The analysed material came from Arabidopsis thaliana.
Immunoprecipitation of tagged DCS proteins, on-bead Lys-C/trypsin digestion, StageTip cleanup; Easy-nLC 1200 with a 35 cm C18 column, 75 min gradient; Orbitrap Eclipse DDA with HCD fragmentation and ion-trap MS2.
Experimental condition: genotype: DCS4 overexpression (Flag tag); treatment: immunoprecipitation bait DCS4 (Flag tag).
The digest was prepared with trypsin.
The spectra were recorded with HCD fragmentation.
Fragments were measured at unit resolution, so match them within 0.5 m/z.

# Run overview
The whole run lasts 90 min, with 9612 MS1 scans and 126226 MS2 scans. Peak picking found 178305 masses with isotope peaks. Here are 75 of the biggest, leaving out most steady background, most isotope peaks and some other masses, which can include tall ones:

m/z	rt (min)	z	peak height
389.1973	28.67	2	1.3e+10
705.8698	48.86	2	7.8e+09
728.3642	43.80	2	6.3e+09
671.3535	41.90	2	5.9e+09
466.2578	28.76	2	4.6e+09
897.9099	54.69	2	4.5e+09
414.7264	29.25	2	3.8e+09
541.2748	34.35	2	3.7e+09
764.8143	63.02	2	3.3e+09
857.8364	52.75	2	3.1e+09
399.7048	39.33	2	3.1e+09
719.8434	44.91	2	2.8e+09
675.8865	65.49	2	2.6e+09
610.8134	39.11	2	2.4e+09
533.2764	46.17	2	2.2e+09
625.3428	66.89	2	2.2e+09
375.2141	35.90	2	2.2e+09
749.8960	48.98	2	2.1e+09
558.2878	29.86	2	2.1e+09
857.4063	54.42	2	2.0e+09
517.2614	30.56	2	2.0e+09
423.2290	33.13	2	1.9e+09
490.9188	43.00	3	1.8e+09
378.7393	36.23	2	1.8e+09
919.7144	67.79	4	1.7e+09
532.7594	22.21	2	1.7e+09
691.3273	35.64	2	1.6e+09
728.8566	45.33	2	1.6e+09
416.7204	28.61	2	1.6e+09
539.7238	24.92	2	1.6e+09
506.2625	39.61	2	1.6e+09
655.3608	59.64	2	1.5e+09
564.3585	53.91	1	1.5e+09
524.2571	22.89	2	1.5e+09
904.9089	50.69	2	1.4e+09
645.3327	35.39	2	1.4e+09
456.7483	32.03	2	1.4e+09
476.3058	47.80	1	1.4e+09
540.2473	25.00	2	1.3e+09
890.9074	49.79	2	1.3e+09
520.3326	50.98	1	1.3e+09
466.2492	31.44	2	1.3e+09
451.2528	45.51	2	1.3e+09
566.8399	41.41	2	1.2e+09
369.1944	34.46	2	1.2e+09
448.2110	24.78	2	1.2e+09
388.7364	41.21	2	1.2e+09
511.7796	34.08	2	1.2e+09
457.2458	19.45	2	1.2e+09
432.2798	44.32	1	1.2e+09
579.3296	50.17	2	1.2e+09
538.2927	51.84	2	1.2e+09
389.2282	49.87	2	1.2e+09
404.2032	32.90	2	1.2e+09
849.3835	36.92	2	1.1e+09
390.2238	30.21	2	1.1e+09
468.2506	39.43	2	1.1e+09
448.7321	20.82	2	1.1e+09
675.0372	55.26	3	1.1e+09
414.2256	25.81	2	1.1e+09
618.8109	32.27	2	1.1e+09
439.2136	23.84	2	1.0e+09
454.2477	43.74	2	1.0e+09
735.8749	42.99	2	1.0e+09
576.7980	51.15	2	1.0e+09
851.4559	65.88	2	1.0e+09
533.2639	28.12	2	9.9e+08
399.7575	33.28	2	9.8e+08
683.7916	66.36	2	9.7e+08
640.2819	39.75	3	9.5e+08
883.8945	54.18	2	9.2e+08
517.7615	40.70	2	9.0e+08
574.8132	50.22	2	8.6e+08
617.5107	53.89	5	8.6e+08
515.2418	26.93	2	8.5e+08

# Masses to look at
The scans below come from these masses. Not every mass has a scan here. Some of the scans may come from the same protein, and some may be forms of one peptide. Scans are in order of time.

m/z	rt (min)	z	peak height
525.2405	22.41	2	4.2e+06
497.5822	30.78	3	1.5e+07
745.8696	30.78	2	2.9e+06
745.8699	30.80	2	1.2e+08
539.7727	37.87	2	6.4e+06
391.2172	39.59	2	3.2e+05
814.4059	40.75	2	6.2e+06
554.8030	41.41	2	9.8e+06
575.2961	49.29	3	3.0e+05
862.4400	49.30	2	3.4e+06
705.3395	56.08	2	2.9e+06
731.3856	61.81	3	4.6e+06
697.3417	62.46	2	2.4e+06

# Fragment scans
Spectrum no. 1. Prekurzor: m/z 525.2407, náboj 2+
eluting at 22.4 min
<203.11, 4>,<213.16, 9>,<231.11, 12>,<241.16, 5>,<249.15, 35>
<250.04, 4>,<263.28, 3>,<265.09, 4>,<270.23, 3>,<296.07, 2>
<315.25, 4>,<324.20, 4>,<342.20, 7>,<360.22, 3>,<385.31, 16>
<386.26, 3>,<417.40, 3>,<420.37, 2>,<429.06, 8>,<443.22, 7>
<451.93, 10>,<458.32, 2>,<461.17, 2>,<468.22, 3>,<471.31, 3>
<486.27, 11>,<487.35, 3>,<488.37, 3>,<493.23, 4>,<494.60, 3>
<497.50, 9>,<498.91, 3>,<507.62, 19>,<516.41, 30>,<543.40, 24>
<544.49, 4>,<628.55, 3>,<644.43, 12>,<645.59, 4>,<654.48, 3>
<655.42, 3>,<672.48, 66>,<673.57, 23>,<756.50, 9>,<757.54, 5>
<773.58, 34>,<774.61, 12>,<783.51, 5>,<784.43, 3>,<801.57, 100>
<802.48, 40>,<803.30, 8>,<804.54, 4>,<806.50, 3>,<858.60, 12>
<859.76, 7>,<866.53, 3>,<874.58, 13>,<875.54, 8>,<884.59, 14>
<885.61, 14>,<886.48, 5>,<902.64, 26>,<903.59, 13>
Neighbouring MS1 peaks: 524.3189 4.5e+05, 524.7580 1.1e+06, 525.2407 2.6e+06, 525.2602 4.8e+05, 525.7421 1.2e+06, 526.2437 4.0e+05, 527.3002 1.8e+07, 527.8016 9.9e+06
Rank 1: RLDTGEETE
Assignment confidence: 99%
Alternatives: nothing close
Protein: NADPH-dependent thioredoxin reductase 3 (NTRC, O22229)
Marked peaks: 231.11 y2-H2O; 249.15 y2; 270.23 b2; 360.22 y3-H2O; 385.31 b3; 386.26 b3 M+1; 451.93 b8²⁺; 486.27 b4; 487.35 b4 M+1; 516.41 precursor-H2O²⁺; 543.40 b5; 544.49 b5 M+1; 644.43 a6; 654.48 b6-H2O; 672.48 b6; 673.57 b6 M+1; 783.51 b7-H2O; 801.57 b7; 802.48 b7 M+1; 874.58 a8; 884.59 b8-H2O; 885.61 b8-NH3; 886.48 b8-NH3 M+1; 902.64 b8; 903.59 b8 M+1

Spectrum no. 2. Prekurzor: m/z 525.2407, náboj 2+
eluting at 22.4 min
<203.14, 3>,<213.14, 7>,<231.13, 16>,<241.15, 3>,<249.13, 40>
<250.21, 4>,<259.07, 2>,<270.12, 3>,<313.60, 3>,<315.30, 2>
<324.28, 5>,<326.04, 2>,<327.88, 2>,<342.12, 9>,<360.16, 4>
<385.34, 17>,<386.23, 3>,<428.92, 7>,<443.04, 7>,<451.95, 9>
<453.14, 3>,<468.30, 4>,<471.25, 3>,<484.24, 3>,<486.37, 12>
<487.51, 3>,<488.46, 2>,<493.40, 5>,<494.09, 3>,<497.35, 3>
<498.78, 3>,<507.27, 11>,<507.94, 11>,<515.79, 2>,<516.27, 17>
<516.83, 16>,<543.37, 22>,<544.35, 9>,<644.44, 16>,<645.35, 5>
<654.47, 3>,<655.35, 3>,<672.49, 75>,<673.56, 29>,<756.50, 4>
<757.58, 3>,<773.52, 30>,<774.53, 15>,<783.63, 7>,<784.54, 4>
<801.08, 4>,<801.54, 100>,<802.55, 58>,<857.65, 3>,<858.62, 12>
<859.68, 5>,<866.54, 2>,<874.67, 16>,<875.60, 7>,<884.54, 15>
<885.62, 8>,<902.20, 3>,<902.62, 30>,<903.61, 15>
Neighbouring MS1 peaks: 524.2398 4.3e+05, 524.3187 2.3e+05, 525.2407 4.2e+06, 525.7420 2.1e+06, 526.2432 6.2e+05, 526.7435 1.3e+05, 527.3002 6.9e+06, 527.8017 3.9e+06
The same precursor as scan 1 and at about the same time. Recurring here: scan 1's b3, b4, b5, b6, b7, b8, b8²⁺ and y2.
Rank 1: RLDTGEETE
Assignment confidence: 99%
Alternatives: nothing close
Protein: NADPH-dependent thioredoxin reductase 3 (NTRC, O22229)
Marked peaks: 231.13 y2-H2O; 249.13 y2; 385.34 b3; 386.23 b3 M+1; 451.95 b8²⁺; 468.30 b4-H2O; 486.37 b4; 487.51 b4 M+1; 507.27 y4; 516.27 precursor-H2O²⁺; 543.37 b5; 544.35 b5 M+1; 644.44 a6; 654.47 b6-H2O; 655.35 b6-NH3; 672.49 b6; 673.56 b6 M+1; 773.52 a7; 801.54 b7; 802.55 b7 M+1; 884.54 b8-H2O; 902.62 b8; 903.61 b8 M+1

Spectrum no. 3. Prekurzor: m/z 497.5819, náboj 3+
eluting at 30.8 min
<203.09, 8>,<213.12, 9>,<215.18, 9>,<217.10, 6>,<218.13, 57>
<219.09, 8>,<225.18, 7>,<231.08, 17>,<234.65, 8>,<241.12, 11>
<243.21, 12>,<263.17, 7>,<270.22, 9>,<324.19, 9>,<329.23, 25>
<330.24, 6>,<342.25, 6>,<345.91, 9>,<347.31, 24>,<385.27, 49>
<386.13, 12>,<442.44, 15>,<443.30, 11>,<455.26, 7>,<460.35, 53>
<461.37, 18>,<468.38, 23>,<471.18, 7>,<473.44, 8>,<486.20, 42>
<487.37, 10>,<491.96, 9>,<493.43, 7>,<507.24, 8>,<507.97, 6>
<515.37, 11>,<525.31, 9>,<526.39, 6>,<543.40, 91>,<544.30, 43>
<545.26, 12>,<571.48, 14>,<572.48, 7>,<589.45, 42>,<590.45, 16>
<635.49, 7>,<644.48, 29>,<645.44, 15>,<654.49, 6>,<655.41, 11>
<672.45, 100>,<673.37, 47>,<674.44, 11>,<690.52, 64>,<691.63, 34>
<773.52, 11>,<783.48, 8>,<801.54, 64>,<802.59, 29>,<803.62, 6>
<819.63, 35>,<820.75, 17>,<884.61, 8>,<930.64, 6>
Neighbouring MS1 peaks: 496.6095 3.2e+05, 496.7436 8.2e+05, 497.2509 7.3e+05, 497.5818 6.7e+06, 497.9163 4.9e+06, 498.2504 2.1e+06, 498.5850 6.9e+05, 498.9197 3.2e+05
Compared with scan 1, the neutral mass is about 441.26 Da heavier. Recurring here: that scan's b2, b3, b5, b6 and b7. Shifted by that mass: that scan's y2 to 690.52 (y6 here).
Rank 1: RLDTGEETELEAK
Assignment confidence: 99%
Alternatives: nothing close
Protein: NADPH-dependent thioredoxin reductase 3 (NTRC, O22229)
Marked peaks: 218.13 y2; 270.22 b2; 345.91 y6²⁺; 347.31 y3; 385.27 b3; 386.13 b3 M+1; 460.35 y4; 461.37 y4 M+1; 468.38 b4-H2O; 491.96 precursor-H2O³⁺; 515.37 a5; 525.31 b5-H2O; 543.40 b5; 544.30 b5 M+1; 589.45 y5; 590.45 y5 M+1; 654.49 b6-H2O; 655.41 b6-NH3; 672.45 b6; 673.37 b6 M+1; 690.52 y6; 691.63 y6 M+1; 783.48 b7-H2O; 801.54 b7; 802.59 b7 M+1; 819.63 y7; 820.75 y7 M+1; 884.61 b8-H2O; 930.64 y8-H2O

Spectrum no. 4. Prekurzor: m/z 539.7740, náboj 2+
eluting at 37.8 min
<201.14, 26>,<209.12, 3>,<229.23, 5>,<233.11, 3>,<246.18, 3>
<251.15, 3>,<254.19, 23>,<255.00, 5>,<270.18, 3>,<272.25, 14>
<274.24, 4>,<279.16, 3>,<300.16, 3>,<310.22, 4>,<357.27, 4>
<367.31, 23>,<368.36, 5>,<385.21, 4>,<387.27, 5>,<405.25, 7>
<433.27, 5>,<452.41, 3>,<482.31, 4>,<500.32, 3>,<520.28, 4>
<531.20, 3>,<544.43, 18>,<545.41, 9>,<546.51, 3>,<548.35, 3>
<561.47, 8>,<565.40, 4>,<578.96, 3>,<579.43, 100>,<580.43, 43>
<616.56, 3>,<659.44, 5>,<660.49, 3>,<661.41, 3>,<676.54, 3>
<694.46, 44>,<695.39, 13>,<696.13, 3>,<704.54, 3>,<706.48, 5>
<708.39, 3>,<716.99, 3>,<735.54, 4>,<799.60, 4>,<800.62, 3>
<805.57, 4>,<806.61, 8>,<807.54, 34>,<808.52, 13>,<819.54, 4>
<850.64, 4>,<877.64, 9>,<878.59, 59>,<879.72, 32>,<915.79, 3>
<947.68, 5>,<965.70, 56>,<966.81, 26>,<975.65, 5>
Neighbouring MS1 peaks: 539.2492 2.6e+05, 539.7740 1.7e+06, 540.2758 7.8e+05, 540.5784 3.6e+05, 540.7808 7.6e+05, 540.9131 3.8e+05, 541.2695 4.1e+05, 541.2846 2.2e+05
Rank 1: LSAIDPDGYK
Assignment confidence: 99%
Alternatives: nothing close
Protein: hypothetical protein (AXX17_At3g07450, A0A384LA38)
Marked peaks: 201.14 b2; 254.19 b3-H2O; 272.25 b3; 310.22 y2; 367.31 y3; 500.32 b5; 561.47 y5-H2O; 579.43 y5; 580.43 y5 M+1; 694.46 y6; 695.39 y6 M+1; 807.54 y7; 808.52 y7 M+1; 878.59 y8; 879.72 y8 M+1; 947.68 y9-H2O; 965.70 y9; 966.81 y9 M+1

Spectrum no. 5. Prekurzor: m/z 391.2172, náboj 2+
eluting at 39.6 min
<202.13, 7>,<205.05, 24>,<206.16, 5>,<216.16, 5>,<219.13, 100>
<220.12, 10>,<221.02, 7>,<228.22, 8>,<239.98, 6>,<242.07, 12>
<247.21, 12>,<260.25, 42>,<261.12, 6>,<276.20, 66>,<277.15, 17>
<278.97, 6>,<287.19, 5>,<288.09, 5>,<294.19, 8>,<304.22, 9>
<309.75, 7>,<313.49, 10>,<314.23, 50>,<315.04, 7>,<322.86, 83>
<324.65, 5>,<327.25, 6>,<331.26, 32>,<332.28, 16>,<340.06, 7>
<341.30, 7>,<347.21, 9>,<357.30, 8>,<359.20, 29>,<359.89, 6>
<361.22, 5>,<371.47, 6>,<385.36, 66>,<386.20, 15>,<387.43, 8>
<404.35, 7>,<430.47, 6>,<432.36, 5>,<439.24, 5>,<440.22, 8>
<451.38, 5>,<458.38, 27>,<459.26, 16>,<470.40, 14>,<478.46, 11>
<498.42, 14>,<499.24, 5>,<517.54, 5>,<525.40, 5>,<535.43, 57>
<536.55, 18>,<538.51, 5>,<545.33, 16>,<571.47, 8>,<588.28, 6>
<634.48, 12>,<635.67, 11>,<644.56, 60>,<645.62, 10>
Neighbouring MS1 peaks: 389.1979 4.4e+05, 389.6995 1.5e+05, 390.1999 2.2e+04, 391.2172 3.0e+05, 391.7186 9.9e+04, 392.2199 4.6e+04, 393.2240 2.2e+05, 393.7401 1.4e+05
Rank 1: M[Oxidation]VGFALK
Assignment confidence: 98%
Alternatives: nothing close
Protein: Pyruvate dehydrogenase E1 component subunit beta-1, mitochondrial (PDH2, Q38799)
Marked peaks: 219.13 a2; 247.21 b2; 260.25 y2; 276.20 a3; 304.22 b3; 331.26 y3; 451.38 b4; 478.46 y4; 535.43 y5; 536.55 y5 M+1; 634.48 y6

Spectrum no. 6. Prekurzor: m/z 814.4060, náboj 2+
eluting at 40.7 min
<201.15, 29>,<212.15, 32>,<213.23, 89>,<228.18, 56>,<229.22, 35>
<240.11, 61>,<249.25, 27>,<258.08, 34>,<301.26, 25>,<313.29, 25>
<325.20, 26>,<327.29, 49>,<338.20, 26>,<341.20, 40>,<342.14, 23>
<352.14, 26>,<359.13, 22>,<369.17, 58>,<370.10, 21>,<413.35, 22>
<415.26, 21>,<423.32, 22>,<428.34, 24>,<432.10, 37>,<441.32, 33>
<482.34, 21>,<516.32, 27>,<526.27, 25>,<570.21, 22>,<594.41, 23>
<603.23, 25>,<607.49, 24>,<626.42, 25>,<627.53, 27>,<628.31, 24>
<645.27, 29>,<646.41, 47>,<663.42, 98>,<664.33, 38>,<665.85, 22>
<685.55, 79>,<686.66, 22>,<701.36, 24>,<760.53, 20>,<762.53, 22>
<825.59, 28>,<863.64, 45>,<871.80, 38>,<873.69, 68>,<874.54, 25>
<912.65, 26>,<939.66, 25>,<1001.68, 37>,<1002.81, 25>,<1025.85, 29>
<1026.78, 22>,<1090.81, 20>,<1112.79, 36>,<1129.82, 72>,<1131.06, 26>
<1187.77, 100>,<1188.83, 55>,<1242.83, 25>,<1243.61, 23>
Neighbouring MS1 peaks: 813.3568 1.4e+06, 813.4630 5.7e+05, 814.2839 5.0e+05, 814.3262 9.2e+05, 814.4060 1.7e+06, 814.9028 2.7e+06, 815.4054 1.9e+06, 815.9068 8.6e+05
Rank 1: VINNPNITVHYNTE
Assignment confidence: 99%
Alternatives: nothing close
Protein: NADPH-dependent thioredoxin reductase 3 (NTRC, O22229)
Marked peaks: 213.23 b2; 249.25 y2; 327.29 b3; 413.35 a4; 423.32 b4-H2O; 441.32 b4; 526.27 y4; 594.41 y10²⁺; 645.27 y5-H2O; 663.42 y5; 664.33 y5 M+1; 762.53 y6; 863.64 y7; 1187.77 y10; 1188.83 y10 M+1

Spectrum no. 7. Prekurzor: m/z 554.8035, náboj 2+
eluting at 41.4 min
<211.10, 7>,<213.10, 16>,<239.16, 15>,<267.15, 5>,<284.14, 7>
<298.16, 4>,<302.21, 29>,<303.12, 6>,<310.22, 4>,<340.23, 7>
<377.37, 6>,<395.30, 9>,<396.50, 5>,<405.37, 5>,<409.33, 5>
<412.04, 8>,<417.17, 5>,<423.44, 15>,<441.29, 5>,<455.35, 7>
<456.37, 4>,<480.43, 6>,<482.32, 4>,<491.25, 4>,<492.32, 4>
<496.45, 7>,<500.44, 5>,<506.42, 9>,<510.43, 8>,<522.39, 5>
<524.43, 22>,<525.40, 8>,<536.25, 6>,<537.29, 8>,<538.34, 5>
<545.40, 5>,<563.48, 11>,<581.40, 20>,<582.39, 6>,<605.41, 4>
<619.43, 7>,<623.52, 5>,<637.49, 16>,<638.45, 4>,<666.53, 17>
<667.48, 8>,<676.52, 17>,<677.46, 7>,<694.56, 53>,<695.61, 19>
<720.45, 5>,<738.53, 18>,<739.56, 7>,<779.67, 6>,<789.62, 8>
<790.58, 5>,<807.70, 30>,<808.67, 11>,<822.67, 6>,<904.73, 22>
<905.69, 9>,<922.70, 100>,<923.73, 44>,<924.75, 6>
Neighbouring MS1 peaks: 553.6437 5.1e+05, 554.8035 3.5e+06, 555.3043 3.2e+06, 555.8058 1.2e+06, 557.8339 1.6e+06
Rank 1: ALTHTGLIDPA
Assignment confidence: 99%
Alternatives: nothing close
Protein: hypothetical protein (AXX17_At3g07450, A0A384LA38)
Marked peaks: 302.21 y3; 395.30 a4; 405.37 b4-H2O; 423.44 b4; 496.45 a5; 506.42 b5-H2O; 524.43 b5; 525.40 b5 M+1; 563.48 b6-H2O; 581.40 b6; 582.39 b6 M+1; 666.53 a7; 676.52 b7-H2O; 677.46 b7-H2O M+1; 694.56 b7; 695.61 b7 M+1; 779.67 a8; 789.62 b8-H2O; 790.58 b8-H2O M+1; 807.70 b8; 808.67 b8 M+1; 904.73 b9-H2O; 905.69 b9-H2O M+1; 922.70 b9; 923.73 b9 M+1

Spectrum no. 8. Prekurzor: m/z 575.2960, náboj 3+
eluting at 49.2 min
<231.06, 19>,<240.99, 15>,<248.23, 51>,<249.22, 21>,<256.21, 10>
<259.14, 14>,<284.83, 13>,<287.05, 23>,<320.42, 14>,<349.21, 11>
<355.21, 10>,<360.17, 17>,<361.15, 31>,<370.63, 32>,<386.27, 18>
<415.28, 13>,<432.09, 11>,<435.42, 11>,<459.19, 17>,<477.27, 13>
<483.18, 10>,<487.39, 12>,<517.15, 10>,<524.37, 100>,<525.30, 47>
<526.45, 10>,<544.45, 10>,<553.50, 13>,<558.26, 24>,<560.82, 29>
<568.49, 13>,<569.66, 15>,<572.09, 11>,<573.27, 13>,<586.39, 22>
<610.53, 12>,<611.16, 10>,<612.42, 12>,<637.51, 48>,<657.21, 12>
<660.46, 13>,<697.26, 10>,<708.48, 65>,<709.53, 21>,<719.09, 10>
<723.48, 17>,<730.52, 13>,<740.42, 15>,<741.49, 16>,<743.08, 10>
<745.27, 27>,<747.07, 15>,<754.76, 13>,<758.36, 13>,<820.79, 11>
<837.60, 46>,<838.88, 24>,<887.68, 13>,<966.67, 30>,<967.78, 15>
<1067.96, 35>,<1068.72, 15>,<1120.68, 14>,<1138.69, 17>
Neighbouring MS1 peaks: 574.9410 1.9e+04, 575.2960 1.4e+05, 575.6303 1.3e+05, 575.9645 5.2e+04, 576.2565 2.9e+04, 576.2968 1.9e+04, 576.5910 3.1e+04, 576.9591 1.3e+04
Rank 1: VVGGGDTATEEALYLTK
Assignment confidence: 99%
Alternatives: nothing close
Protein: NADPH-dependent thioredoxin reductase 3 (NTRC, O22229)
Marked peaks: 248.23 y2; 256.21 b3; 320.42 b8-H2O²⁺; 361.15 y3; 370.63 b9-H2O²⁺; 435.42 b10-H2O²⁺; 524.37 y4; 525.30 y4 M+1; 544.45 b12²⁺; 586.39 b7; 637.51 y5; 708.48 y6; 709.53 y6 M+1; 740.42 b9-H2O; 837.60 y7; 966.67 y8; 967.78 y8 M+1; 1138.69 y10

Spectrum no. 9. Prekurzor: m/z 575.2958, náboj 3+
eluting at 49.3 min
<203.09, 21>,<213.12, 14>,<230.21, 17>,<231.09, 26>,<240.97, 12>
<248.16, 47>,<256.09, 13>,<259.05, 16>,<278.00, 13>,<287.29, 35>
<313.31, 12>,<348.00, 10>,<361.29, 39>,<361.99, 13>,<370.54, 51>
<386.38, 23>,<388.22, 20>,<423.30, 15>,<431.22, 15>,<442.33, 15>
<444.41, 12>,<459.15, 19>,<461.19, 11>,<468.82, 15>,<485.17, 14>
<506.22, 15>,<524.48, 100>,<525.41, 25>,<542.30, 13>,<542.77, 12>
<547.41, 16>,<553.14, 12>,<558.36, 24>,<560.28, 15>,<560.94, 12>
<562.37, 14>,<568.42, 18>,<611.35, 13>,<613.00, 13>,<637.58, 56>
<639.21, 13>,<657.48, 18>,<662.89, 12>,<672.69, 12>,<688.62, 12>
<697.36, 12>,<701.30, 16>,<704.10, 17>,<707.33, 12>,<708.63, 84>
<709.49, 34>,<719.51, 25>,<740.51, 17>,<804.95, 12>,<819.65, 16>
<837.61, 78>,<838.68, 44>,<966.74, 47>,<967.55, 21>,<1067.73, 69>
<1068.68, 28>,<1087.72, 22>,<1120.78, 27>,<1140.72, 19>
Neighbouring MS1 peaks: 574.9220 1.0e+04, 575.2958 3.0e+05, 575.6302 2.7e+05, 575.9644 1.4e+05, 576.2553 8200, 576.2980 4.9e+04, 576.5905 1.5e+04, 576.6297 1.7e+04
The same precursor as scan 8 and at about the same time. Shared peaks include scan 8's y2, y3, y4, y5, y6, y7 and y8.
Rank 1: VVGGGDTATEEALYLTK
Assignment confidence: 99%
Alternatives: nothing close
Protein: NADPH-dependent thioredoxin reductase 3 (NTRC, O22229)
Marked peaks: 248.16 y2; 313.31 b4; 361.29 y3; 444.41 b10²⁺; 524.48 y4; 525.41 y4 M+1; 568.42 b7-H2O; 637.58 y5; 657.48 b8; 708.63 y6; 709.49 y6 M+1; 740.51 b9-H2O; 819.65 y7-H2O; 837.61 y7; 838.68 y7 M+1; 966.74 y8; 967.55 y8 M+1; 1067.73 y9; 1068.68 y9 M+1; 1087.72 b12; 1120.78 y10-H2O

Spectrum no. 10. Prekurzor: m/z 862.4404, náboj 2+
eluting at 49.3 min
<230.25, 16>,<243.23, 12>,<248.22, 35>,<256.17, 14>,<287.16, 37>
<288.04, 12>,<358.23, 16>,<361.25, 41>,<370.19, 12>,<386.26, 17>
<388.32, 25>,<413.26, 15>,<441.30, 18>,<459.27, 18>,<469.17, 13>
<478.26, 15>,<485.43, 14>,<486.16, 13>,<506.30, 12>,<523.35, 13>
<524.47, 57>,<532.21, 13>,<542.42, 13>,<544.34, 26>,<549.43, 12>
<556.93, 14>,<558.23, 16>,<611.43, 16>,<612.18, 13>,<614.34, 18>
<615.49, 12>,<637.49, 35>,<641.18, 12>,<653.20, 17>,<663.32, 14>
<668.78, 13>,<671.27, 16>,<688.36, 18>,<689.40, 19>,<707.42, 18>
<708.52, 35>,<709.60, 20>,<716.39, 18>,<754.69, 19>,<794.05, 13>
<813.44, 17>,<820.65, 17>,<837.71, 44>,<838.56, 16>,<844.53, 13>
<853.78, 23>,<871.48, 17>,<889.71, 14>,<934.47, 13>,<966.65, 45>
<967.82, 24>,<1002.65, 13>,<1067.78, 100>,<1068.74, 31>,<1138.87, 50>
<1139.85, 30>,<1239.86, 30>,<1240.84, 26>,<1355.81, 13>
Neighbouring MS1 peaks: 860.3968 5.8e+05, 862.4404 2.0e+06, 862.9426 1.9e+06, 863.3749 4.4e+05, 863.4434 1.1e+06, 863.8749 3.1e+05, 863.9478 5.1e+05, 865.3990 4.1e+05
Same neutral mass as scan 8, at another charge and at about the same time. Recurring here: scan 8's y2, y3, y4, y5, y6, y7, y8 and y10.
Rank 1: VVGGGDTATEEALYLTK
Assignment confidence: 99%
Alternatives: nothing close
Protein: NADPH-dependent thioredoxin reductase 3 (NTRC, O22229)
Marked peaks: 230.25 y2-H2O; 248.22 y2; 256.17 b3; 361.25 y3; 370.19 b5; 485.43 b6; 524.47 y4; 637.49 y5; 708.52 y6; 709.60 y6 M+1; 820.65 y7-NH3; 837.71 y7; 838.56 y7 M+1; 853.78 precursor-H2O²⁺; 966.65 y8; 967.82 y8 M+1; 1067.78 y9; 1068.74 y9 M+1; 1138.87 y10; 1139.85 y10 M+1; 1239.86 y11; 1240.84 y11 M+1

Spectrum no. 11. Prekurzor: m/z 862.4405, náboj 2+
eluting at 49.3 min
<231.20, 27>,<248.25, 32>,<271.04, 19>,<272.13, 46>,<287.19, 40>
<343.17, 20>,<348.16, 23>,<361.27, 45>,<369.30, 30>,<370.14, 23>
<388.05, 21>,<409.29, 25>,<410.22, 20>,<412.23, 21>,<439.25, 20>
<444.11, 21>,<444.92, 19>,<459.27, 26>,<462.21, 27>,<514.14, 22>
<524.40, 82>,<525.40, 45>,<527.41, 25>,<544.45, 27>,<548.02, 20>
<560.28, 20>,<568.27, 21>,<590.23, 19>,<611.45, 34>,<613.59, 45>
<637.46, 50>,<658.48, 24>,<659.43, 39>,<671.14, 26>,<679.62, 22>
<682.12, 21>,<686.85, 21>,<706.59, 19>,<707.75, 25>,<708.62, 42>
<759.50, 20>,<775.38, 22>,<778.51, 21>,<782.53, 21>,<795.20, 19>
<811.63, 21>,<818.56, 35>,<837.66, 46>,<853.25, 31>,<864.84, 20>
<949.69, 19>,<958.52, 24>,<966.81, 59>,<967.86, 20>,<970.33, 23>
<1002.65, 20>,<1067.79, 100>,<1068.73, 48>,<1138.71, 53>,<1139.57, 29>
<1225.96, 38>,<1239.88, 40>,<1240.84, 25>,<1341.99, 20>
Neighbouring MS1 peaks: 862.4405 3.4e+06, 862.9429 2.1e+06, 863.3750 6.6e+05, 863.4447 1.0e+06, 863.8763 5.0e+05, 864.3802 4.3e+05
The same precursor as scan 10 and at about the same time. Recurring here: scan 10's y4, y5, y6, y7, y8, y9, y10 and y11.
Rank 1: VVGGGDTATEEALYLTK
Assignment confidence: 99%
Alternatives: nothing close
Protein: NADPH-dependent thioredoxin reductase 3 (NTRC, O22229)
Marked peaks: 231.20 y2-NH3; 248.25 y2; 361.27 y3; 524.40 y4; 568.27 b7-H2O; 637.46 y5; 706.59 y13²⁺; 708.62 y6; 837.66 y7; 853.25 precursor-H2O²⁺; 949.69 y8-NH3; 966.81 y8; 967.86 y8 M+1; 1067.79 y9; 1068.73 y9 M+1; 1138.71 y10; 1139.57 y10 M+1; 1239.88 y11; 1240.84 y11 M+1

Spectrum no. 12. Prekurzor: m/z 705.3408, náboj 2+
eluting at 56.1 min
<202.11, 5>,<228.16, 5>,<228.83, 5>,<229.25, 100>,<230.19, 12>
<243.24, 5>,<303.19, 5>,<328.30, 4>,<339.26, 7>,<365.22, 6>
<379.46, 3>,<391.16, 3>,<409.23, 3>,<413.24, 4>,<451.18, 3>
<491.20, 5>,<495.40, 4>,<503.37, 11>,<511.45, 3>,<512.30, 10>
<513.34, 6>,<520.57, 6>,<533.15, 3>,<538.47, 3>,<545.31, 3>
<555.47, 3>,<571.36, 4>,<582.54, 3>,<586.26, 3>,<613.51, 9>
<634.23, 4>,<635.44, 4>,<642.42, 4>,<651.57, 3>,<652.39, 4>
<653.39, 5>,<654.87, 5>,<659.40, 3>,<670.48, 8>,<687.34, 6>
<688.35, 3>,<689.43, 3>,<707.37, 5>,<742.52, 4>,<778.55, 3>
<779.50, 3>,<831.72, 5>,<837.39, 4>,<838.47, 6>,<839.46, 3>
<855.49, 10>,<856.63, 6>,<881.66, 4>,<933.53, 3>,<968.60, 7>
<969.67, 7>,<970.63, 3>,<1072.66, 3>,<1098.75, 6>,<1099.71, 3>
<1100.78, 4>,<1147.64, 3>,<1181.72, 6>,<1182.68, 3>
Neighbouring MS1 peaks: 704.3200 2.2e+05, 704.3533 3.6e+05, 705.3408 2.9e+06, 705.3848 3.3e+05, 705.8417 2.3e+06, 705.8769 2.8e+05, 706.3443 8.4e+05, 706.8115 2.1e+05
Rank 1: SNYM[Oxidation]SAGQINVPI
Assignment confidence: 99%
Alternatives: nothing close
Protein: Pyruvate dehydrogenase E1 component subunit beta-1, mitochondrial (PDH2, Q38799)
Marked peaks: 202.11 b2; 229.25 y2; 328.30 y3; 365.22 b3; 495.40 b4-NH3; 512.30 b4; 538.47 y5-NH3; 555.47 y5; 571.36 a5; 652.39 b6-H2O; 653.39 b6-NH3; 670.48 b6; 837.39 b8-H2O; 838.47 b8-NH3; 839.46 b8-NH3 M+1; 855.49 b8; 856.63 b8 M+1; 881.66 y9-NH3; 968.60 b9; 1181.72 b11; 1182.68 b11 M+1

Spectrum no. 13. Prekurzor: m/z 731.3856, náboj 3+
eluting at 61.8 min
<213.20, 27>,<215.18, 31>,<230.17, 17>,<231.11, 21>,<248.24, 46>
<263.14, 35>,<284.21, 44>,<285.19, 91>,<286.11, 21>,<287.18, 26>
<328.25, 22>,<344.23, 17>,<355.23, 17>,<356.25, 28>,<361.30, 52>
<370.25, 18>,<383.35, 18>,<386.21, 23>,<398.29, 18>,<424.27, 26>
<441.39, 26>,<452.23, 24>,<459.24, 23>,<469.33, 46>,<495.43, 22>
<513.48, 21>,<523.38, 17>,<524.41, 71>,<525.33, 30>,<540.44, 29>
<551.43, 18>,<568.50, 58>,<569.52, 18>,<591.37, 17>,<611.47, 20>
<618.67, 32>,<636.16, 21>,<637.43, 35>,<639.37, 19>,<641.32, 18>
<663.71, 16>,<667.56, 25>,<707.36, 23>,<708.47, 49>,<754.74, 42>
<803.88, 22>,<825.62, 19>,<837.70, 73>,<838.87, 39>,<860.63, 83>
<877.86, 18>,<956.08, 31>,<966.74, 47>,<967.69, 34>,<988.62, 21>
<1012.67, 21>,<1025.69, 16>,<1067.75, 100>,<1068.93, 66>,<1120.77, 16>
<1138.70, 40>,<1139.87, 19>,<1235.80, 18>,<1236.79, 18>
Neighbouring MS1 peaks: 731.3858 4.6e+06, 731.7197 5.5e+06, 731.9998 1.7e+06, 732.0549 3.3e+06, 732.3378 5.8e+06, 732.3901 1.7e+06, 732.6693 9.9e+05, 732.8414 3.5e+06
Relative to scan 11, the neutral mass is about 468.27 Da heavier. Recurring here: that scan's y3, y4, y5, y6, y7, y8, y9 and y10.
Rank 1: GQVLAVVGGGDTATEEALYLTK
Assignment confidence: 99%
Alternatives: nothing close
Protein: NADPH-dependent thioredoxin reductase 3 (NTRC, O22229)
Marked peaks: 248.24 y2; 285.19 b3; 361.30 y3; 398.29 b4; 441.39 a5; 469.33 b5; 524.41 y4; 525.33 y4 M+1; 540.44 a6; 551.43 b6-NH3; 568.50 b6; 569.52 b6 M+1; 637.43 y5; 667.56 b7; 708.47 y6; 837.70 y7; 838.87 y7 M+1; 966.74 y8; 967.69 y8 M+1; 1067.75 y9; 1068.93 y9 M+1; 1120.77 y10-H2O; 1138.70 y10; 1139.87 y10 M+1

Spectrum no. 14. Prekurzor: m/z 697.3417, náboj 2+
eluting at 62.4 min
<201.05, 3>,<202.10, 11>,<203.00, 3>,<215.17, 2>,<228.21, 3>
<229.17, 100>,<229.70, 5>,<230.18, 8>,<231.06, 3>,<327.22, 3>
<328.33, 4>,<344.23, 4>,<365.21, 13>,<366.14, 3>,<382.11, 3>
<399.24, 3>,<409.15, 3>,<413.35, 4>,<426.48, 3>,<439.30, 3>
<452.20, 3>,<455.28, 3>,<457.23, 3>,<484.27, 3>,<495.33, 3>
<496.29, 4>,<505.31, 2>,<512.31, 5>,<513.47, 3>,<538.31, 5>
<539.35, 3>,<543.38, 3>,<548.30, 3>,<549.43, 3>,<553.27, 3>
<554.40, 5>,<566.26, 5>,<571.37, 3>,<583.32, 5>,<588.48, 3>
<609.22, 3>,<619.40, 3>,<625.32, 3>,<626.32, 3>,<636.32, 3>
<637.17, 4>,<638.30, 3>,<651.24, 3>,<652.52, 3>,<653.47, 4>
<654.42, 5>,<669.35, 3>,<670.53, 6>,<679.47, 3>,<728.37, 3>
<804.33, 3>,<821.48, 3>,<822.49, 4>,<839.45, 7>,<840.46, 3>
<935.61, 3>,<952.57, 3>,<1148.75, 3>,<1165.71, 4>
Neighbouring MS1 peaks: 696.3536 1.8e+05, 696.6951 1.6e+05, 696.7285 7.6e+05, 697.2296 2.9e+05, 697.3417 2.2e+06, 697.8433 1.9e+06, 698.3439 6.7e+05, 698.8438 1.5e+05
Compared with scan 12, the neutral mass is about 16.00 Da lighter. Recurring here: scan 12's b2, b3, y2 and y3. Shifted by that mass: that scan's b4 to 496.29, b6 to 654.42, b8 to 839.45, b9 to 952.57, b11 to 1165.71.
Rank 1: SNYMSAGQINVPI
Assignment confidence: 99%
Alternatives: nothing close
Protein: Pyruvate dehydrogenase E1 component subunit beta-1, mitochondrial (PDH2, Q38799)
Marked peaks: 202.10 b2; 229.17 y2; 328.33 y3; 365.21 b3; 366.14 b3 M+1; 496.29 b4; 566.26 b5-NH3; 583.32 b5; 626.32 a6; 636.32 b6-H2O; 654.42 b6; 821.48 b8-H2O; 822.49 b8-NH3; 839.45 b8; 840.46 b8 M+1; 952.57 b9; 1165.71 b11

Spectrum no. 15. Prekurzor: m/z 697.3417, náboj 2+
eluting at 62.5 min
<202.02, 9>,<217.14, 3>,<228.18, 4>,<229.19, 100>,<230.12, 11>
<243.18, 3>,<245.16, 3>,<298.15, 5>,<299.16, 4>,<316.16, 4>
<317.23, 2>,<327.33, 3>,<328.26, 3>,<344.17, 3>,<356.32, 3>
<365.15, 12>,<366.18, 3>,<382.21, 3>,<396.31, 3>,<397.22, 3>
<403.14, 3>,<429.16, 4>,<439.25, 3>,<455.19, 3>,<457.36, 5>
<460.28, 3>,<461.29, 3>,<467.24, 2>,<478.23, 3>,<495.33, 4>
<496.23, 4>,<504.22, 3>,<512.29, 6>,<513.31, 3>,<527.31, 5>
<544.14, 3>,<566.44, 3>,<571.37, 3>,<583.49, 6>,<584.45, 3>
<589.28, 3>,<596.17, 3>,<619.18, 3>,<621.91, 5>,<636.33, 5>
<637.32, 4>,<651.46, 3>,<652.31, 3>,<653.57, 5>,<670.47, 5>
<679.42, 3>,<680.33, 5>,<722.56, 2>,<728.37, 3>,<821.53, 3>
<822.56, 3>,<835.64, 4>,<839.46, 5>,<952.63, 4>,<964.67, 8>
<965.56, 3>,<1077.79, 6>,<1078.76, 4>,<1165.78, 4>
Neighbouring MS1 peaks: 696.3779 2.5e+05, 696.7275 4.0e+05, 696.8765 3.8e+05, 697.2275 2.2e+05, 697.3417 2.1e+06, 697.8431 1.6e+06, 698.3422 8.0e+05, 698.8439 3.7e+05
Same precursor as scan 14 and at about the same time. The peaks in common include that scan's b2, b3, b4, b8, b9, y2 and y3.
Rank 1: SNYMSAGQINVPI
Assignment confidence: 99%
Alternatives: nothing close
Protein: Pyruvate dehydrogenase E1 component subunit beta-1, mitochondrial (PDH2, Q38799)
Marked peaks: 202.02 b2; 229.19 y2; 328.26 y3; 365.15 b3; 366.18 b3 M+1; 478.23 b4-H2O; 496.23 b4; 636.33 b6-H2O; 839.46 b8; 952.63 b9

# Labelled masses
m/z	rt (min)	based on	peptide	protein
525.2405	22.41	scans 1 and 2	RLDTGEETE	NTRC
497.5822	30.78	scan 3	RLDTGEETELEAK	NTRC
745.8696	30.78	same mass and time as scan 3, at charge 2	RLDTGEETELEAK	NTRC
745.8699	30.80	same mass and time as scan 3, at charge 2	RLDTGEETELEAK	NTRC
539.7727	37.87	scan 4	LSAIDPDGYK	hypothetical protein (A0A384LA38)
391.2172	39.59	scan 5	M[Oxidation]VGFALK	PDH2
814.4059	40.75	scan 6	VINNPNITVHYNTE	NTRC
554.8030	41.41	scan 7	ALTHTGLIDPA	hypothetical protein (A0A384LA38)
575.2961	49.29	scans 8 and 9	VVGGGDTATEEALYLTK	NTRC
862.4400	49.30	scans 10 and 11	VVGGGDTATEEALYLTK	NTRC
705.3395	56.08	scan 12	SNYM[Oxidation]SAGQINVPI	PDH2
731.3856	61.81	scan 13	GQVLAVVGGGDTATEEALYLTK	NTRC
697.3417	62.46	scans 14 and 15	SNYMSAGQINVPI	PDH2

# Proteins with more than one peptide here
- Scans 1, 2, 3, 6, 8, 9, 10, 11 and 13: 5 peptides of NADPH-dependent thioredoxin reductase 3 (NTRC, O22229). These scans cover residues 229-250, 274-287 and 306-318 of its 529 residues.
- Scans 4 and 7: 2 peptides of hypothetical protein (AXX17_At3g07450, A0A384LA38). These scans cover residues 48-57 and 71-81 of its 159 residues.
- Scans 5, 12, 14 and 15: 2 peptides of Pyruvate dehydrogenase E1 component subunit beta-1, mitochondrial (PDH2, Q38799). These scans cover residues 133-145 and 248-254 of its 363 residues.